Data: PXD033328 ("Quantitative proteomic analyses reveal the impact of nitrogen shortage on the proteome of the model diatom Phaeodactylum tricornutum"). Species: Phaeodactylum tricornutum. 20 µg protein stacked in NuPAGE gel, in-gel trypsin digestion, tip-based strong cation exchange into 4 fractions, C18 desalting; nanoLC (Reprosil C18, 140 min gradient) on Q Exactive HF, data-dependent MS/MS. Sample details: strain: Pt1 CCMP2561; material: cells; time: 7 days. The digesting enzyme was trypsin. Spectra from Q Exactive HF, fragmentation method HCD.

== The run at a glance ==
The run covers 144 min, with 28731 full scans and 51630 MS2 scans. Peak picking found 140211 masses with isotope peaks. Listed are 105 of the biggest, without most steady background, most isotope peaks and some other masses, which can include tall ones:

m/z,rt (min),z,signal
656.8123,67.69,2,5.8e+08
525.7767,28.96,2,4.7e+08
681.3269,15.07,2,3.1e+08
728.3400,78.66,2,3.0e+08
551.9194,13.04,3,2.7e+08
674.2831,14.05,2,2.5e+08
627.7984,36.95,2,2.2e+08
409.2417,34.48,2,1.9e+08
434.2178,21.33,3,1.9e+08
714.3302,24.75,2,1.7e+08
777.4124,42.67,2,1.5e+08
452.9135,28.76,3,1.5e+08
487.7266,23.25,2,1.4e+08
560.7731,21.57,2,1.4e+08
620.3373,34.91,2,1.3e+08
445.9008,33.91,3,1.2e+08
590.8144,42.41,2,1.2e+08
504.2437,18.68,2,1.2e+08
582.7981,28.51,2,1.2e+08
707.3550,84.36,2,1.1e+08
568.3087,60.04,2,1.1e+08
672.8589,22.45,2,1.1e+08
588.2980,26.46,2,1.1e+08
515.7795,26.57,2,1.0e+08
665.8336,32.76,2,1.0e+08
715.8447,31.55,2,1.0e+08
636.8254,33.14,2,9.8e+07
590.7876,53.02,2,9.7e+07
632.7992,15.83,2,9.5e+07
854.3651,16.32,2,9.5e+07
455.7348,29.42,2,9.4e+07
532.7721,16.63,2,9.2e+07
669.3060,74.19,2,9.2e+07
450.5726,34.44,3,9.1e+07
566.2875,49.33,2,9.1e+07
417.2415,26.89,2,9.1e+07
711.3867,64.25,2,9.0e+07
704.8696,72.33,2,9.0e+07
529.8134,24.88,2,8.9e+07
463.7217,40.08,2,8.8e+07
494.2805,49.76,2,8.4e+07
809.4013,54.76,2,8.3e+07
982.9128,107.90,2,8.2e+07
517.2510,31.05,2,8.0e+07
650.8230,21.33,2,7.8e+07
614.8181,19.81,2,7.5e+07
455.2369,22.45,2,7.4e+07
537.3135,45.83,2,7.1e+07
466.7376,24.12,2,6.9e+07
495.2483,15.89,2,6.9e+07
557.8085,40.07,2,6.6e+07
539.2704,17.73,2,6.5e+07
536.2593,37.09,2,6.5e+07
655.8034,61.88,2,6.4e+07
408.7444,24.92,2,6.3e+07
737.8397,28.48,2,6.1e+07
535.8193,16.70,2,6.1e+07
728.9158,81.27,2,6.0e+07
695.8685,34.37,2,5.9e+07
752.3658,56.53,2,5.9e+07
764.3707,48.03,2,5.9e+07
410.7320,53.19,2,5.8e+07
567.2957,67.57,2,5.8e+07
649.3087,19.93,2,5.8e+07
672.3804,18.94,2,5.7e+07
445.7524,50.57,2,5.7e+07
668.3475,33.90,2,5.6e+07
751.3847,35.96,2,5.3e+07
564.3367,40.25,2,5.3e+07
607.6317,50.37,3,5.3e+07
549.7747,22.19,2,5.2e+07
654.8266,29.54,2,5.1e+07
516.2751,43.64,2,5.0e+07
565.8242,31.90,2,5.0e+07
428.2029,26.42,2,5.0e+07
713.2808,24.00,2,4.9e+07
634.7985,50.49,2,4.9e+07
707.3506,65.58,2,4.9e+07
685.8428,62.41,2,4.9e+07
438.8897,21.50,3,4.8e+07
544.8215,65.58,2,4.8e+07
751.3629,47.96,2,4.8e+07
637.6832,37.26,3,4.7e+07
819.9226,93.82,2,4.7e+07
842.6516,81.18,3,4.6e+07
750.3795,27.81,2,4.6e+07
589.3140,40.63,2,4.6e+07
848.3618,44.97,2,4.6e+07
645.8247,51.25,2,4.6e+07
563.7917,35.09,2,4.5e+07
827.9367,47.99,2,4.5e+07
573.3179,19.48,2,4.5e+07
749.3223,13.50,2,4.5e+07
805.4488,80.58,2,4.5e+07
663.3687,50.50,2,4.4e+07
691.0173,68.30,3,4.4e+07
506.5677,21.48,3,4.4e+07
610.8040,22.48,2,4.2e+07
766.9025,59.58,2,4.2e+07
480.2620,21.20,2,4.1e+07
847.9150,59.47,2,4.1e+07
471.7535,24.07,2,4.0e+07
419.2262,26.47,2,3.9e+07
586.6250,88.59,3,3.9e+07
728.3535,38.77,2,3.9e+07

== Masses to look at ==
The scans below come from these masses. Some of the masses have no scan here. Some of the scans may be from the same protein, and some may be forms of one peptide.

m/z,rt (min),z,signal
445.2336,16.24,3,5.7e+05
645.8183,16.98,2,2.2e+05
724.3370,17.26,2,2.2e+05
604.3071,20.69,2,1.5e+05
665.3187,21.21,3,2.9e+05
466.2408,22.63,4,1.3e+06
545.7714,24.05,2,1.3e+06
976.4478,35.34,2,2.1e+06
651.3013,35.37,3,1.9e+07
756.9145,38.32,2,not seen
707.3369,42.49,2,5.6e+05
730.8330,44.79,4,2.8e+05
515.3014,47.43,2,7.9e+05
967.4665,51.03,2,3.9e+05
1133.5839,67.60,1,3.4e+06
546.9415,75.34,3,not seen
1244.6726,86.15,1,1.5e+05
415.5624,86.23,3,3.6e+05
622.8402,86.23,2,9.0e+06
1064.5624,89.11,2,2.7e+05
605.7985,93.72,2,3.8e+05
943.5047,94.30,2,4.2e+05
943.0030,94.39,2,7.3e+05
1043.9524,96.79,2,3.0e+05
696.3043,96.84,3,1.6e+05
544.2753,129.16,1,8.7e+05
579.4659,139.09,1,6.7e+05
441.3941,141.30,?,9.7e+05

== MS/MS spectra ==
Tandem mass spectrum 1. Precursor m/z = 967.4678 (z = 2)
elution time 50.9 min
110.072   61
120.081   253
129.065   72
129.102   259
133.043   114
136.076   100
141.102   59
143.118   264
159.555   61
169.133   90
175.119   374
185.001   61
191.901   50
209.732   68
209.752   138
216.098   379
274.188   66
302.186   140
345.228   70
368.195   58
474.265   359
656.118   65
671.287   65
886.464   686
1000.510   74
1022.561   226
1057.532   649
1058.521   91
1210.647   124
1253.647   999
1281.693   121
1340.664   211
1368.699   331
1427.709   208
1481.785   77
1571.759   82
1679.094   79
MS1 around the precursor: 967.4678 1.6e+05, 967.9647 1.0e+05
ID: TNFGSSSPVGNPSLDEAVR (prob. 0.99)
Protein: Violaxanthin deepoxidase-related, chloroplast (VDR, B7FR37)
Matched peaks: 175.119 -> y1, 274.188 -> y2, 345.228 -> y3, 474.265 -> y4, 886.464 -> y8, 1000.510 -> y9, 1057.532 -> y10, 1253.647 -> y12, 1340.664 -> y13, 1427.709 -> y14, 1571.759 -> y16, 216.098 -> b2, 368.195 -> PVGN internal, 120.081 -> immonium F

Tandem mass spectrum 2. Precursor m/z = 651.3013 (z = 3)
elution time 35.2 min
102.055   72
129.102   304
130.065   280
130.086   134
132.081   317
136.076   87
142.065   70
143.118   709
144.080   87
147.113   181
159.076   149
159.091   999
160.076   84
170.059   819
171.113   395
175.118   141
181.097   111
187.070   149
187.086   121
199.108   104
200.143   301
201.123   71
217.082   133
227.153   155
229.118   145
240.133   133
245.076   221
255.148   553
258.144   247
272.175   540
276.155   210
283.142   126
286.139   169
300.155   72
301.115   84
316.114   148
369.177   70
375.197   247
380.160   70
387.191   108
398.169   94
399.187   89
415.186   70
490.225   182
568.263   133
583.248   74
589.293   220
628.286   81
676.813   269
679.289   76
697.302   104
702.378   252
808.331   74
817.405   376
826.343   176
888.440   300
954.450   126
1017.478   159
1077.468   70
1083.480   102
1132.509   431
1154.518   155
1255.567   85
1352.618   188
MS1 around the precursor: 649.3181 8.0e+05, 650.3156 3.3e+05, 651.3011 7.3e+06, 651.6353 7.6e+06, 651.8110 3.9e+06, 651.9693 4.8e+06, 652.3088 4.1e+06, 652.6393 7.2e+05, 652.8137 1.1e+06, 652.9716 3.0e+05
ID: WLDANPTAEKEEYEEK (prob. 0.99)
Protein: Protein heat shock protein Hsp70 (HSP70A, B7FQ84)
Matched peaks: 147.113 -> y1, 276.155 -> y2, 568.263 -> y4, 697.302 -> y5, 826.343 -> y6, 1083.480 -> y8, 1154.518 -> y9, 1255.567 -> y10, 628.286 -> y10++, 1352.618 -> y11, 676.813 -> y11++, 129.102 -> y1-H2O, 130.086 -> y1-NH3, 258.144 -> y2-H2O, 387.191 -> y3-H2O, 679.289 -> y5-H2O, 808.331 -> y6-H2O, 583.248 -> b5-NH3, 272.175 -> a2, 283.142 -> ANP internal, 300.155 -> LDA internal, 301.115 -> DAN internal, 398.169 -> DANP internal, 399.187 -> PTAE internal, 102.055 -> immonium E, 136.076 -> immonium Y, 159.091 -> immonium W
Further peaks fit a co-eluting peptide: AVDEADLVDAER/2 at m/z 651.81, with 171.113 -> b2, 175.118 -> y1, 286.139 -> b3, 375.197 -> y3, 490.225 -> y4, 589.293 -> y5, 702.378 -> y6, 817.405 -> y7, 888.440 -> y8, 1017.478 -> y9, 1132.509 -> y10

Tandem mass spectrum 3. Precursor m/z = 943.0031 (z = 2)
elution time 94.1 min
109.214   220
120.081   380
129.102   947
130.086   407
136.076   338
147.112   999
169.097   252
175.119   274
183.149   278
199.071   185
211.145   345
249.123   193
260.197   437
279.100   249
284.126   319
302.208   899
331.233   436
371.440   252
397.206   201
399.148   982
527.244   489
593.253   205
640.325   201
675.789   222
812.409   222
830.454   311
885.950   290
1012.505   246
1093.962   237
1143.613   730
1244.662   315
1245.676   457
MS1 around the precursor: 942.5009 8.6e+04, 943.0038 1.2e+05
ID: IPADDKTALEAAIEDAIK isolated at M+1 (prob. 0.99)
Protein: Protein heat shock protein Hsp70 (HSP70A, B7FQ84)
Matched peaks: 147.112 -> y1, 260.197 -> y2, 331.233 -> y3, 830.454 -> y8, 1143.613 -> y11, 1244.662 -> y12, 885.950 -> y17++, 211.145 -> b2, 397.206 -> b4, 640.325 -> b6, 812.409 -> b8, 129.102 -> y1-H2O, 130.086 -> y1-NH3, 183.149 -> a2, 169.097 -> PA internal, 399.148 -> PADD internal, 527.244 -> PADDK internal, 1245.676 -> y12 M+1

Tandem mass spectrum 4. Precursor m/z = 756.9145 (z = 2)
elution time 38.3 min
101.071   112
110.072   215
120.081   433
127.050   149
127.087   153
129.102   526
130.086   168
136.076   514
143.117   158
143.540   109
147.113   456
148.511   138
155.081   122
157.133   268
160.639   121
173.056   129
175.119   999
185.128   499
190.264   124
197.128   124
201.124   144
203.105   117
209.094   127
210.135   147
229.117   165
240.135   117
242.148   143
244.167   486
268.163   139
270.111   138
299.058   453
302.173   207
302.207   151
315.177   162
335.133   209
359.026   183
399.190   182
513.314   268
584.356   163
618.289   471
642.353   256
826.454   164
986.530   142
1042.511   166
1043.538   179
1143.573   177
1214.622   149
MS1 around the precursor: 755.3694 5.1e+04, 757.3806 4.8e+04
ID: ALLATTDNQAPLQR isolated at M+1 (prob. 0.99)
Protein: Phosphoacetylglucosamine mutase (PTTT1_LOCUS31593, A0A8J9SCC2)
Matched peaks: 175.119 -> y1, 513.314 -> y4, 584.356 -> y5, 826.454 -> y7, 1042.511 -> y9, 1143.573 -> y10, 1214.622 -> y11, 185.128 -> b2, 157.133 -> a2, 101.071 -> immonium Q

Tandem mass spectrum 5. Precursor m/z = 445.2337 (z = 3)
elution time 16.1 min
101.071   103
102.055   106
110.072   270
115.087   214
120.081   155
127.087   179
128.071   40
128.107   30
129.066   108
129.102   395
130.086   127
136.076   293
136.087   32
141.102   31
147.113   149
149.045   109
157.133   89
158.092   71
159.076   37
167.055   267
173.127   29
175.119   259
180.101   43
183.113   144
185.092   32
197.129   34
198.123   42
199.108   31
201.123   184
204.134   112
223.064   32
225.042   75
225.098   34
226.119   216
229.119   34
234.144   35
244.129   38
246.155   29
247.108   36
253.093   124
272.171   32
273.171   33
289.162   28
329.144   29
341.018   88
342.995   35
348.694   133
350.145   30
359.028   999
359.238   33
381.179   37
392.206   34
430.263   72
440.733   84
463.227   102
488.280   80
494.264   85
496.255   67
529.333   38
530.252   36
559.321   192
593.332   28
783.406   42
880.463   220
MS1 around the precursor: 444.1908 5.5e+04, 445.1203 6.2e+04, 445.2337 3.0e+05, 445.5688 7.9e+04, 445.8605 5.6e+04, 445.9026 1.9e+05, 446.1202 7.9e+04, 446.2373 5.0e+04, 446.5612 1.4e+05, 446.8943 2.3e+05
ID: LDPQPSHAELAR (prob. 0.99)
Protein: Phosphoacetylglucosamine mutase (PTTT1_LOCUS31593, A0A8J9SCC2)
Matched peaks: 175.119 -> y1, 246.155 -> y2, 359.238 -> y3, 488.280 -> y4, 559.321 -> y5, 348.694 -> y6++, 783.406 -> y7, 392.206 -> y7++, 880.463 -> y8, 440.733 -> y8++, 229.119 -> b2, 158.092 -> y1-NH3, 496.255 -> y9-NH3++, 201.123 -> a2, 101.071 -> immonium Q, 102.055 -> immonium E, 110.072 -> immonium H

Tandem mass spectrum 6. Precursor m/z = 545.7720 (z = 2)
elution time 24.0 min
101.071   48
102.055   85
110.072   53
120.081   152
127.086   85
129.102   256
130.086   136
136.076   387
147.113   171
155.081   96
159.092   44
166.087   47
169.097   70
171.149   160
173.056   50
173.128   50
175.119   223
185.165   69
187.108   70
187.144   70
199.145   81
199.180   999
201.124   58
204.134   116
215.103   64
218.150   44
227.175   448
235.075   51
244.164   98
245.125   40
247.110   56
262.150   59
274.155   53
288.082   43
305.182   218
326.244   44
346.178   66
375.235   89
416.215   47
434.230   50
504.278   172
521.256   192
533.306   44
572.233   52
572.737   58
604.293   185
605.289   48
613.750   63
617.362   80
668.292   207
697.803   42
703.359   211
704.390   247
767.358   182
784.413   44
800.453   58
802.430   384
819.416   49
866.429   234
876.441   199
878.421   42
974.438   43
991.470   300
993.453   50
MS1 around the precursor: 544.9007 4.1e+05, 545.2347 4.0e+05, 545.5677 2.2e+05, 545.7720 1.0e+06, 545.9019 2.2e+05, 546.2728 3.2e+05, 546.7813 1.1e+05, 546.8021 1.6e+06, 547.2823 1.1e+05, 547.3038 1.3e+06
ID: VN(deam)GDSIEISR (prob. 0.99)
Protein: MHD domain-containing protein (PTTT1_LOCUS26029, A0A8J9S881)
Matched peaks: 175.119 -> y1, 262.150 -> y2, 375.235 -> y3, 504.278 -> y4, 617.362 -> y5, 704.390 -> y6, 819.416 -> y7, 876.441 -> y8, 991.470 -> y9, 215.103 -> b2, 245.125 -> y2-NH3, 974.438 -> y9-NH3, 187.108 -> a2, 102.055 -> immonium E

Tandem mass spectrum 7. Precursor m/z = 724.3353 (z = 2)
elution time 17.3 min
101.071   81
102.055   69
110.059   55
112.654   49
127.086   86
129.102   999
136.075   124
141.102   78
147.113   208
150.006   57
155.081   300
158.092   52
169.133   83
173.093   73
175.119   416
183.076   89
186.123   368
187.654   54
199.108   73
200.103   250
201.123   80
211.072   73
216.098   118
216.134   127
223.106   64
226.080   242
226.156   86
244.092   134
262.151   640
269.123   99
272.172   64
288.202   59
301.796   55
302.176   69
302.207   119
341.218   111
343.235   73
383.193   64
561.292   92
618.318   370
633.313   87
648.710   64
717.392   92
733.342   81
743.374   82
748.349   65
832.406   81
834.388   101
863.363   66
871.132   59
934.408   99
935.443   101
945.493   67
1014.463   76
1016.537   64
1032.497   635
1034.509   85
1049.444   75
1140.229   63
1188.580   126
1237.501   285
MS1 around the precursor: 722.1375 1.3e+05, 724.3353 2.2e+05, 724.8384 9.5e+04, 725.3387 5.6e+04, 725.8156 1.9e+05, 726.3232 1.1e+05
ID: ATNEPTTDGLADSR (prob. 0.99)
Protein: DAGKc domain-containing protein (PHATRDRAFT_44806, B7FVQ2)
Matched peaks: 175.119 -> y1, 262.151 -> y2, 561.292 -> y5, 618.318 -> y6, 733.342 -> y7, 834.388 -> y8, 935.443 -> y9, 1032.497 -> y10, 173.093 -> b2, 158.092 -> y1-NH3, 155.081 -> b2-H2O, 269.123 -> b3-H2O, 102.055 -> immonium E

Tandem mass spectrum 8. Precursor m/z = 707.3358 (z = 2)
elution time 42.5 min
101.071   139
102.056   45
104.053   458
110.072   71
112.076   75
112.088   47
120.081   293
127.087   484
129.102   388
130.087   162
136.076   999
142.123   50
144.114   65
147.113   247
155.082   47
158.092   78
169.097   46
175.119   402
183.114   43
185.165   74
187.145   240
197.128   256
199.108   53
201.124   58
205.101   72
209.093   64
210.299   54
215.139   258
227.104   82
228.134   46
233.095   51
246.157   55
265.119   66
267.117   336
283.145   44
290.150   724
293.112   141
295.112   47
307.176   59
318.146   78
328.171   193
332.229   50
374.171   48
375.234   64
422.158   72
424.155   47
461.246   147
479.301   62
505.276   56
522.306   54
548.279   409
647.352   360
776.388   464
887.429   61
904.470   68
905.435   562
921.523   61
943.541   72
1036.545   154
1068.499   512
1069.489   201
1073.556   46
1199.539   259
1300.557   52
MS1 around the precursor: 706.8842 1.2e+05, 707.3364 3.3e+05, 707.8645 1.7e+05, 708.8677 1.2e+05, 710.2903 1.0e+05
ID: LTMYEEVSSQAR (prob. 0.99)
Protein: MHD domain-containing protein (PTTT1_LOCUS26029, A0A8J9S881)
Matched peaks: 175.119 -> y1, 246.157 -> y2, 461.246 -> y4, 548.279 -> y5, 647.352 -> y6, 776.388 -> y7, 905.435 -> y8, 1068.499 -> y9, 1199.539 -> y10, 215.139 -> b2, 158.092 -> y1-NH3, 887.429 -> y8-H2O, 197.128 -> b2-H2O, 328.171 -> b3-H2O, 187.145 -> a2, 205.101 -> TM-CO internal, 233.095 -> TM internal, 265.119 -> YE-CO internal, 267.117 -> MY-CO internal, 293.112 -> YE internal, 295.112 -> MY internal, 374.171 -> SSQA internal, 422.158 -> YEE internal, 424.155 -> MYE internal, 101.071 -> immonium Q, 102.056 -> immonium E, 104.053 -> immonium M, 112.088 -> immonium R-NH3, 136.076 -> immonium Y

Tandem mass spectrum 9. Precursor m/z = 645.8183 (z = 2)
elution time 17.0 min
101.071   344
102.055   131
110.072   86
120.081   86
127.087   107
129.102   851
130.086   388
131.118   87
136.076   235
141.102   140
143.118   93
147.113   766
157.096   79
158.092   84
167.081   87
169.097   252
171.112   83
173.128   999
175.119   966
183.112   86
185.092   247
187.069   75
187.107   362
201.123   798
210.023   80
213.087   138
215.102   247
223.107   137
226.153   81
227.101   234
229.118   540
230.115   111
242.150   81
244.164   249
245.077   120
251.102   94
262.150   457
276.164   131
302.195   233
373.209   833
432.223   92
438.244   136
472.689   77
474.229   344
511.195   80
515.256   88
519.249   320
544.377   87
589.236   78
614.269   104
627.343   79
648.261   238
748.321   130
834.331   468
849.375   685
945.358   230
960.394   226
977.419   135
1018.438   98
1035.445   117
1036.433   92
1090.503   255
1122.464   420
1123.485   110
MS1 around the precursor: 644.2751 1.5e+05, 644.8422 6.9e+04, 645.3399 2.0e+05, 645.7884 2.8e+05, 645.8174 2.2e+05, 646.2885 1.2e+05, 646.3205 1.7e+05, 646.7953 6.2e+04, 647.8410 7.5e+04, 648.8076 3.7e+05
ID: SIIQTNDNETR (prob. 0.99)
Protein: Phosphoacetylglucosamine mutase (PTTT1_LOCUS31593, A0A8J9SCC2)
Matched peaks: 175.119 -> y1, 276.164 -> y2, 519.249 -> y4, 748.321 -> y6, 849.375 -> y7, 977.419 -> y8, 1090.503 -> y9, 201.123 -> b2, 158.092 -> y1-NH3, 960.394 -> y8-NH3, 183.112 -> b2-H2O, 173.128 -> a2, 101.071 -> immonium Q, 102.055 -> immonium E

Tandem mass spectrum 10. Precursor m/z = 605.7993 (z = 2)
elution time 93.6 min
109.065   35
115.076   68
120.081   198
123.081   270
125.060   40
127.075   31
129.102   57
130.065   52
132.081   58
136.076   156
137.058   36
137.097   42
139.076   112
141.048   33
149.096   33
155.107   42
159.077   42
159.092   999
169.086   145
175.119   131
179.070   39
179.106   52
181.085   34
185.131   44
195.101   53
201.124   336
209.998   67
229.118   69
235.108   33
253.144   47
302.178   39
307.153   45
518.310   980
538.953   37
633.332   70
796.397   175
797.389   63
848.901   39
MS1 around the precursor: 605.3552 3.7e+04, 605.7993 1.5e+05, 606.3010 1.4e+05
ID: DLWYDPVFR (prob. 0.85)
Protein: Violaxanthin deepoxidase-related, chloroplast (VDR, B7FR37)
Matched peaks: 175.119 -> y1, 518.310 -> y4, 633.332 -> y5, 796.397 -> y6, 229.118 -> b2, 201.124 -> a2, 120.081 -> immonium F, 136.076 -> immonium Y, 159.092 -> immonium W

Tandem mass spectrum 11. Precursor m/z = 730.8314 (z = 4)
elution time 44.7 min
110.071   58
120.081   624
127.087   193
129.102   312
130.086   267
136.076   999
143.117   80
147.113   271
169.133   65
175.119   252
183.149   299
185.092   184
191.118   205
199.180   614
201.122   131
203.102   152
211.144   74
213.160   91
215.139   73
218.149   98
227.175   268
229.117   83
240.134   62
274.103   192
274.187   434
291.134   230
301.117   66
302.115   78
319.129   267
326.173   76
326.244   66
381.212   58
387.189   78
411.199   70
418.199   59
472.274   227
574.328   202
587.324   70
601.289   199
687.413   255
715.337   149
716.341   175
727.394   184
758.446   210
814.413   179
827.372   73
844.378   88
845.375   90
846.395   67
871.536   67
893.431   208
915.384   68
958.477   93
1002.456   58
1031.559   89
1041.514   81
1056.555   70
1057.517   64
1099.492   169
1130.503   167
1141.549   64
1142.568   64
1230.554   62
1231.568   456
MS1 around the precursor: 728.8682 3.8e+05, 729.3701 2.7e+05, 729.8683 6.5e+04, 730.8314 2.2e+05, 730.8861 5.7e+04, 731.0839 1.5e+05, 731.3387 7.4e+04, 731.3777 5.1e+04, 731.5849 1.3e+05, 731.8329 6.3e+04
ID: TTYPIDETM(ox)LHDGPPHPSNEGYAYAK (prob. 0.60)
Protein: GDP-L-fucose synthase (PTTT1_LOCUS42649, A0A8J9TCS7), if the peptide is right
Matched peaks: 147.113 -> y1, 218.149 -> y2, 381.212 -> y3, 1002.456 -> y9, 1099.492 -> y10, 203.102 -> b2, 129.102 -> y1-H2O, 130.086 -> y1-NH3, 201.122 -> y2-NH3, 185.092 -> b2-H2O, 326.173 -> PID internal, 110.071 -> immonium H, 136.076 -> immonium Y

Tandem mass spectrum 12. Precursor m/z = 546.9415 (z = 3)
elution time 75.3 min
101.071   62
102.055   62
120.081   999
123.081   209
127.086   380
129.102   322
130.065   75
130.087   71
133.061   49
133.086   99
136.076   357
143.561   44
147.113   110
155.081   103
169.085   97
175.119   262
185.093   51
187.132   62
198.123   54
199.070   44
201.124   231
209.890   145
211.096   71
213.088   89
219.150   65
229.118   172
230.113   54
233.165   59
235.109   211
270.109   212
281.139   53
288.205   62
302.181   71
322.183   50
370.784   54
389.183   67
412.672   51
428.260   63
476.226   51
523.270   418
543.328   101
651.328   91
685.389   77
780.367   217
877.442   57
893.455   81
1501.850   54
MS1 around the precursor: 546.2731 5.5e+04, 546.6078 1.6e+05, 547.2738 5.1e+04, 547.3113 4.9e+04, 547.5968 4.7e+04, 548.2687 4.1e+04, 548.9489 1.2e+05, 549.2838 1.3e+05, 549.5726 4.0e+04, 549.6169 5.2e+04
ID: GPDFVDLLEQPHNR isolated at M+2 (prob. 0.99)
Protein: GST C-terminal domain-containing protein (PHATR_33342, B5Y512)
Matched peaks: 175.119 -> y1, 523.270 -> y4, 651.328 -> y5, 780.367 -> y6, 893.455 -> y7, 155.081 -> b2, 270.109 -> b3, 127.086 -> a2, 185.093 -> PD-CO internal, 201.124 -> DL-CO internal, 213.088 -> PD internal, 229.118 -> DL internal, 101.071 -> immonium Q, 102.055 -> immonium E, 120.081 -> immonium F

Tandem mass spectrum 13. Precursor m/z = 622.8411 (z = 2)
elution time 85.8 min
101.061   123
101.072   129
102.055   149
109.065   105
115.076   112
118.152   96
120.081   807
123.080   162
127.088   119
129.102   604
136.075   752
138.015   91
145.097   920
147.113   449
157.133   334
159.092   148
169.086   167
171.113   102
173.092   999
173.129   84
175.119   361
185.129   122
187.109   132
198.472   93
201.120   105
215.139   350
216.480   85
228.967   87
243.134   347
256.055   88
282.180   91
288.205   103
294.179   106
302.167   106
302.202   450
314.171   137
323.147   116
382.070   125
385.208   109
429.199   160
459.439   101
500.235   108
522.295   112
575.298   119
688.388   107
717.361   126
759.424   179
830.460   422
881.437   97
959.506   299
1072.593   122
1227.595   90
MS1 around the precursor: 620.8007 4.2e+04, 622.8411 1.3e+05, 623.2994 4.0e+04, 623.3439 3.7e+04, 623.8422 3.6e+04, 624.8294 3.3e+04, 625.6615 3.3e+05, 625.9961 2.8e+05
ID: TALEAAIEDAIK (prob. 0.99)
Protein: Protein heat shock protein Hsp70 (HSP70A, B7FQ84)
Matched peaks: 147.113 -> y1, 575.298 -> y5, 688.388 -> y6, 759.424 -> y7, 830.460 -> y8, 959.506 -> y9, 1072.593 -> y10, 173.092 -> b2, 129.102 -> y1-H2O, 145.097 -> a2, 314.171 -> ALE internal, 385.208 -> ALEA internal, 429.199 -> AIED internal, 102.055 -> immonium E

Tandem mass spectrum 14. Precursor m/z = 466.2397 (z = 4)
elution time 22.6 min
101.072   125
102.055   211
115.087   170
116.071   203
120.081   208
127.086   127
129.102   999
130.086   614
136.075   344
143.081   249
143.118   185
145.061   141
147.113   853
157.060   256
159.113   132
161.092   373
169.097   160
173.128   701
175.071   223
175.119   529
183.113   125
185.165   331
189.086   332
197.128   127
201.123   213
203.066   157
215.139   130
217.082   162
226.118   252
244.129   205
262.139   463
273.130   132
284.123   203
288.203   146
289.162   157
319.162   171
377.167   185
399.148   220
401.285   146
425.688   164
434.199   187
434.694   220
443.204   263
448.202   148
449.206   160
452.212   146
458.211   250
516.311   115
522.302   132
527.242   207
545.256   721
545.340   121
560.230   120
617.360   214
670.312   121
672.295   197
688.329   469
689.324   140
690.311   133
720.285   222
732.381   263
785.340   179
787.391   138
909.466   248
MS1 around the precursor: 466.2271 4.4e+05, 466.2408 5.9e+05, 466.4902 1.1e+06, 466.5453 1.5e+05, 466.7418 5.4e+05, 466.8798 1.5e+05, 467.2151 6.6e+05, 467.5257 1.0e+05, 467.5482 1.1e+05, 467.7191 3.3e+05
ID: TSISSEEVKDKIPADDK (prob. 0.90)
Protein: Protein heat shock protein Hsp70 (HSP70A, B7FQ84)
Matched peaks: 147.113 -> y1, 262.139 -> y2, 377.167 -> y3, 448.202 -> y4, 545.256 -> y5, 273.130 -> y5++, 189.086 -> b2, 129.102 -> y1-H2O, 130.086 -> y1-NH3, 244.129 -> y2-H2O, 527.242 -> y5-H2O, 161.092 -> a2, 284.123 -> PAD internal, 399.148 -> PADD internal, 102.055 -> immonium E

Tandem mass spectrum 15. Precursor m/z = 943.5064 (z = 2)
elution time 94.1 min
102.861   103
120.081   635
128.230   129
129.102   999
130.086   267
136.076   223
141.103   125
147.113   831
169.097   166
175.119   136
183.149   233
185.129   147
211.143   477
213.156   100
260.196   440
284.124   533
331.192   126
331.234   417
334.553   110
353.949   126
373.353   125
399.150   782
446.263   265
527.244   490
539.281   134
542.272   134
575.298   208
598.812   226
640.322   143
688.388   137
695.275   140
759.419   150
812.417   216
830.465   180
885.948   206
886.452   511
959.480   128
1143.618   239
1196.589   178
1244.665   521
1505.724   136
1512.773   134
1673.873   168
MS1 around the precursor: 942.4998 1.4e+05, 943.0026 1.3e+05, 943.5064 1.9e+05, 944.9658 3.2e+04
ID: IPADDKTALEAAIEDAIK isolated at M+2 (prob. 0.99)
Protein: Protein heat shock protein Hsp70 (HSP70A, B7FQ84)
Matched peaks: 147.113 -> y1, 260.196 -> y2, 331.234 -> y3, 446.263 -> y4, 575.298 -> y5, 688.388 -> y6, 759.419 -> y7, 830.465 -> y8, 1143.618 -> y11, 1244.665 -> y12, 1673.873 -> y16, 885.948 -> y17++, 211.143 -> b2, 640.322 -> b6, 812.417 -> b8, 598.812 -> b12++, 129.102 -> y1-H2O, 130.086 -> y1-NH3, 183.149 -> a2, 141.103 -> PA-CO internal, 169.097 -> PA internal, 185.129 -> AL internal, 284.124 -> PAD internal, 399.150 -> PADD internal, 527.244 -> PADDK internal, 886.452 -> y17++ M+1

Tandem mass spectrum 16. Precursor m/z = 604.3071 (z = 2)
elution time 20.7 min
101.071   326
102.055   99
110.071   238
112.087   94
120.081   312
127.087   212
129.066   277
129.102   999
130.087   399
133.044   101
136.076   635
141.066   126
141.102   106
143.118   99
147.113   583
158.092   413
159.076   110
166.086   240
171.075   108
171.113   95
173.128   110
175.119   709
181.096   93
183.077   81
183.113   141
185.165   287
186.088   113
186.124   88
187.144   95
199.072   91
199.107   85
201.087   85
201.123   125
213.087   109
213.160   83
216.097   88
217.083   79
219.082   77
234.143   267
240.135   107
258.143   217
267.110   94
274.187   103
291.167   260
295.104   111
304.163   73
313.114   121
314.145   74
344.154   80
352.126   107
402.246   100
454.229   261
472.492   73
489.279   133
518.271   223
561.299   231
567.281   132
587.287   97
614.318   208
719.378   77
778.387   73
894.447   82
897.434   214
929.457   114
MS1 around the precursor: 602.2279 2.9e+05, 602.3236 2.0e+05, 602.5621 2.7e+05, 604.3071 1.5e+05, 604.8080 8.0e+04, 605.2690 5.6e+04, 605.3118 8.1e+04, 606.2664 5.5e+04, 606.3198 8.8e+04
ID: NAQEVVSM(ox)VSK (prob. 0.35)
Protein: Violaxanthin deepoxidase-related, chloroplast (VDR, B7FR37), if the peptide is right
Matched peaks: 147.113 -> y1, 234.143 -> y2, 567.281 -> y5, 894.447 -> y8, 186.088 -> b2, 314.145 -> b3, 129.102 -> y1-H2O, 130.087 -> y1-NH3, 158.092 -> a2, 101.071 -> immonium Q, 102.055 -> immonium E

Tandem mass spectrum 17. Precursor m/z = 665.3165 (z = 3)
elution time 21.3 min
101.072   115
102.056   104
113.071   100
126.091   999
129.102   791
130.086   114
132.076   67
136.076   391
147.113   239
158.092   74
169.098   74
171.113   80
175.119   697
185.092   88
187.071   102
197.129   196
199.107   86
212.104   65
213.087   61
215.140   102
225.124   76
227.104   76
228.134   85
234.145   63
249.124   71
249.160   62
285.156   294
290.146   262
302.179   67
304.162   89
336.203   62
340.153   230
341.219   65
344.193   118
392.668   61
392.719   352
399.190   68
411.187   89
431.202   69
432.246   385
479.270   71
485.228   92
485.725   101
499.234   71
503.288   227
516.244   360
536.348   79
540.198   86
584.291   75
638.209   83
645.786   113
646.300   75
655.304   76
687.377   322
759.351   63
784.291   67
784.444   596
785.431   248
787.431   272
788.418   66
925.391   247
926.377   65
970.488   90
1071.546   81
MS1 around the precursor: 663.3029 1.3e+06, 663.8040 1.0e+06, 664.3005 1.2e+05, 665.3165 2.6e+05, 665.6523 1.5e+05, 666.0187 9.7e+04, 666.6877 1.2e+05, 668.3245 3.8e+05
ID: VVHDEC(cam)QGVGEPPSIQSR (prob. 0.90)
Protein: Phosphoacetylglucosamine mutase (PTTT1_LOCUS31593, A0A8J9SCC2)
Matched peaks: 175.119 -> y1, 503.288 -> y4, 687.377 -> y6, 344.193 -> y6++, 392.719 -> y7++, 970.488 -> y9, 336.203 -> b3, 925.391 -> b8, 158.092 -> y1-NH3, 285.156 -> QGV internal, 411.187 -> EPPS internal, 101.072 -> immonium Q, 102.056 -> immonium E

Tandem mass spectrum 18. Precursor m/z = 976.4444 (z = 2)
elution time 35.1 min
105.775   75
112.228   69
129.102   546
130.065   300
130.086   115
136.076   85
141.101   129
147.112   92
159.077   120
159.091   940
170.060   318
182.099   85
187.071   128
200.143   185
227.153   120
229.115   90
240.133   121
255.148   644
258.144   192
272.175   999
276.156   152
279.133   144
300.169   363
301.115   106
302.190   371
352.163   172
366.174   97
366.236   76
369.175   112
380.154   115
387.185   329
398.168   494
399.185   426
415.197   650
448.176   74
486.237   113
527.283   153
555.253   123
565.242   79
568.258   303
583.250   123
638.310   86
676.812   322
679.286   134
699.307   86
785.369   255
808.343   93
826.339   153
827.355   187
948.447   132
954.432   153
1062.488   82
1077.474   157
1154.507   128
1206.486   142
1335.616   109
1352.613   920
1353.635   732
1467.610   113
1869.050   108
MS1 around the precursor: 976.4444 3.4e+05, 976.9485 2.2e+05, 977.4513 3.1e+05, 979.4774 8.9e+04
The same neutral mass as scan 2, at another charge and at about the same time. Recurring here: that scan's y1, y2, y4, y6, y9, y11 and y11++.
ID: WLDANPTAEKEEYEEK (prob. 0.90)
Protein: Protein heat shock protein Hsp70 (HSP70A, B7FQ84)
Matched peaks: 147.112 -> y1, 276.156 -> y2, 568.258 -> y4, 826.339 -> y6, 954.432 -> y7, 1154.507 -> y9, 1352.613 -> y11, 676.812 -> y11++, 300.169 -> b2, 415.197 -> b3, 486.237 -> b4, 129.102 -> y1-H2O, 130.086 -> y1-NH3, 258.144 -> y2-H2O, 387.185 -> y3-H2O, 679.286 -> y5-H2O, 808.343 -> y6-H2O, 583.250 -> b5-NH3, 272.175 -> a2, 159.077 -> DA-CO internal, 187.071 -> DA internal, 229.115 -> LD internal, 301.115 -> DAN internal, 398.168 -> DANP internal, 399.185 -> PTAE internal, 527.283 -> PTAEK internal, 136.076 -> immonium Y, 159.091 -> immonium W

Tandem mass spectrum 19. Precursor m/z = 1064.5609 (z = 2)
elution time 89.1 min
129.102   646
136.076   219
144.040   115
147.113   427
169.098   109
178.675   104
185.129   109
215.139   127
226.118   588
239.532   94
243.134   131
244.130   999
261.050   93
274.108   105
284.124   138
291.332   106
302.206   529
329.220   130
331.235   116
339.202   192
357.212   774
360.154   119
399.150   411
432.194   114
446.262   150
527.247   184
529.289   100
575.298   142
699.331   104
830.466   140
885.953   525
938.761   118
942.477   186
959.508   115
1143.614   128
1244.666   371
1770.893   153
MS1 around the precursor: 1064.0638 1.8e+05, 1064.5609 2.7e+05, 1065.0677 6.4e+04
ID: DKIPADDKTALEAAIEDAIK isolated at M+1 (prob. 0.99)
Protein: Protein heat shock protein Hsp70 (HSP70A, B7FQ84)
Matched peaks: 147.113 -> y1, 331.235 -> y3, 446.262 -> y4, 575.298 -> y5, 830.466 -> y8, 959.508 -> y9, 1143.614 -> y11, 1244.666 -> y12, 1770.893 -> y17, 885.953 -> y17++, 244.130 -> b2, 357.212 -> b3, 129.102 -> y1-H2O, 942.477 -> y9-NH3, 226.118 -> b2-H2O, 339.202 -> b3-H2O, 329.220 -> a3, 169.098 -> PA internal, 185.129 -> AL internal, 215.139 -> LE-CO internal, 243.134 -> LE internal, 284.124 -> PAD internal, 399.150 -> PADD internal, 527.247 -> PADDK internal

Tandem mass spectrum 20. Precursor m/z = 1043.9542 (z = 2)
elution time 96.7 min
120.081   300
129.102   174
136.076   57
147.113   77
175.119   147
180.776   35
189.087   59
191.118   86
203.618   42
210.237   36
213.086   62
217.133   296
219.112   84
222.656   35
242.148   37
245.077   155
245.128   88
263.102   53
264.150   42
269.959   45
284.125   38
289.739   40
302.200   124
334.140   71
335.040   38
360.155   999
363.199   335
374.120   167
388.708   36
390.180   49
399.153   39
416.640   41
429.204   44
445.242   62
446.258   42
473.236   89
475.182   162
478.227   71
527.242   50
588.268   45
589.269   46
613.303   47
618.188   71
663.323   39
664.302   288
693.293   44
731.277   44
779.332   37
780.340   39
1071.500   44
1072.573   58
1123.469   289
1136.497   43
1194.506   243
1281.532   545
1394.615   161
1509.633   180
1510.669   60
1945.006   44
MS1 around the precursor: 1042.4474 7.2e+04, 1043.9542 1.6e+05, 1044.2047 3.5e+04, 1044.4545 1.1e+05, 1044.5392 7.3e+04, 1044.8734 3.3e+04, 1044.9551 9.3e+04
ID: AFDPFDLSASQEDWDTSR (prob. 0.99)
Protein: MHD domain-containing protein (PTTT1_LOCUS26029, A0A8J9S881)
Matched peaks: 175.119 -> y1, 363.199 -> y3, 478.227 -> y4, 664.302 -> y5, 779.332 -> y6, 1123.469 -> y9, 1194.506 -> y10, 1281.532 -> y11, 1394.615 -> y12, 1509.633 -> y13, 219.112 -> b2, 334.140 -> b3, 693.293 -> b6, 245.128 -> y2-NH3, 191.118 -> a2, 189.087 -> TS internal, 213.086 -> DP internal, 245.077 -> ED internal, 263.102 -> FD internal, 360.155 -> FDP internal, 475.182 -> DPFD internal, 120.081 -> immonium F

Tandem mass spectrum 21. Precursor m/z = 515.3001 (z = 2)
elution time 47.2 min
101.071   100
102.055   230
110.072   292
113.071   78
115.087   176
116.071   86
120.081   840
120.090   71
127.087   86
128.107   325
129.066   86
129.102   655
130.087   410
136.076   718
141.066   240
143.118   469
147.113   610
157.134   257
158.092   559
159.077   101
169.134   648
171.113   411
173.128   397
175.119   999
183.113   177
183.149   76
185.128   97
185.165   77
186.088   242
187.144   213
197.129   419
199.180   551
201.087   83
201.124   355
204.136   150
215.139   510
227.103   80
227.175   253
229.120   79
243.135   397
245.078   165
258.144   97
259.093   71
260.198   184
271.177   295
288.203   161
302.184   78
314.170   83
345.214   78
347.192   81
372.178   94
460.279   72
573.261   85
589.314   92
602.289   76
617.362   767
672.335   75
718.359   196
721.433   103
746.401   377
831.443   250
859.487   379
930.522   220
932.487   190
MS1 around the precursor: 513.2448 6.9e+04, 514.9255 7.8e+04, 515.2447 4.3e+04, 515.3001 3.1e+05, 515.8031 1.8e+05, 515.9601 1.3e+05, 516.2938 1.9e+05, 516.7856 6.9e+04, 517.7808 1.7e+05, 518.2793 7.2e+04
ID: VALESEIIR (prob. 0.99)
Protein: AP complex subunit sigma (AP4sigma, B7G3T6)
Matched peaks: 175.119 -> y1, 288.203 -> y2, 617.362 -> y5, 746.401 -> y6, 859.487 -> y7, 930.522 -> y8, 171.113 -> b2, 158.092 -> y1-NH3, 271.177 -> y2-NH3, 143.118 -> a2, 314.170 -> ALE internal, 102.055 -> immonium E

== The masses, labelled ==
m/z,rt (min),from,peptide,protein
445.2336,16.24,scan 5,LDPQPSHAELAR,Phosphoacetylglucosamine mutase (A0A8J9SCC2)
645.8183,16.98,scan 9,SIIQTNDNETR,Phosphoacetylglucosamine mutase (A0A8J9SCC2)
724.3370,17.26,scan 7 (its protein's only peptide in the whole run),ATNEPTTDGLADSR,DAGKc domain-containing protein (B7FVQ2) (rests on one peptide)
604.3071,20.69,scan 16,NAQEVVSM(ox)VSK (only a guess),"VDR, if the peptide is right"
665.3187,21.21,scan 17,VVHDEC(cam)QGVGEPPSIQSR,Phosphoacetylglucosamine mutase (A0A8J9SCC2)
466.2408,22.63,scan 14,TSISSEEVKDKIPADDK,HSP70A
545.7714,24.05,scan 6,VN(deam)GDSIEISR,MHD domain-containing protein (A0A8J9S881)
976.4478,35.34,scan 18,WLDANPTAEKEEYEEK,HSP70A
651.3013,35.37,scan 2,WLDANPTAEKEEYEEK,HSP70A
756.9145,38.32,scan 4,ALLATTDNQAPLQR isolated at M+1,Phosphoacetylglucosamine mutase (A0A8J9SCC2)
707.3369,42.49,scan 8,LTMYEEVSSQAR,MHD domain-containing protein (A0A8J9S881)
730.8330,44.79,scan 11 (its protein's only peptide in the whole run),TTYPIDETM(ox)LHDGPPHPSNEGYAYAK (uncertain),"GDP-L-fucose synthase (A0A8J9TCS7), if the peptide is right (rests on one peptide)"
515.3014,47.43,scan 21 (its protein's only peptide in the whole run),VALESEIIR,AP4sigma (rests on one peptide)
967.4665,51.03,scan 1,TNFGSSSPVGNPSLDEAVR,VDR
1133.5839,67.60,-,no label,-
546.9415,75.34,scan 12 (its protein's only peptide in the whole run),GPDFVDLLEQPHNR isolated at M+2,GST C-terminal domain-containing protein (B5Y512) (rests on one peptide)
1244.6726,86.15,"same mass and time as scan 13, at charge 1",TALEAAIEDAIK,HSP70A
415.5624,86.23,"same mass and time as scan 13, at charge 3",TALEAAIEDAIK,HSP70A
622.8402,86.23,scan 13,TALEAAIEDAIK,HSP70A
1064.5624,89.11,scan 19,DKIPADDKTALEAAIEDAIK isolated at M+1,HSP70A
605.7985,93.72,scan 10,DLWYDPVFR,VDR
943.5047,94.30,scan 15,IPADDKTALEAAIEDAIK isolated at M+2,HSP70A
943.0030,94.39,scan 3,IPADDKTALEAAIEDAIK isolated at M+1,HSP70A
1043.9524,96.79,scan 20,AFDPFDLSASQEDWDTSR,MHD domain-containing protein (A0A8J9S881)
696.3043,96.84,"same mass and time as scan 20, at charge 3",AFDPFDLSASQEDWDTSR,MHD domain-containing protein (A0A8J9S881)
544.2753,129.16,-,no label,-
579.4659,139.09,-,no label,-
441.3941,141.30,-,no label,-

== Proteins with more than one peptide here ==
- Scans 1 and 10: 2 peptides of Violaxanthin deepoxidase-related, chloroplast (VDR, B7FR37). These scans cover residues 109-127 and 438-446 of its 587 residues. Scan 16 may belong here too.
- Scans 2, 3, 13, 14, 15, 18 and 19: 5 peptides of Protein heat shock protein Hsp70 (HSP70A, B7FQ84). These scans cover residues 553-597 of its 653 residues.
- Scans 4, 5, 9 and 17: 4 peptides of Phosphoacetylglucosamine mutase (PTTT1_LOCUS31593, A0A8J9SCC2). These scans cover residues 30-41, 244-257, 550-560 and 616-633 of its 634 residues.
- Scans 6, 8 and 20: 3 peptides of MHD domain-containing protein (PTTT1_LOCUS26029, A0A8J9S881). These scans cover residues 6-23, 114-125 and 256-265 of its 311 residues.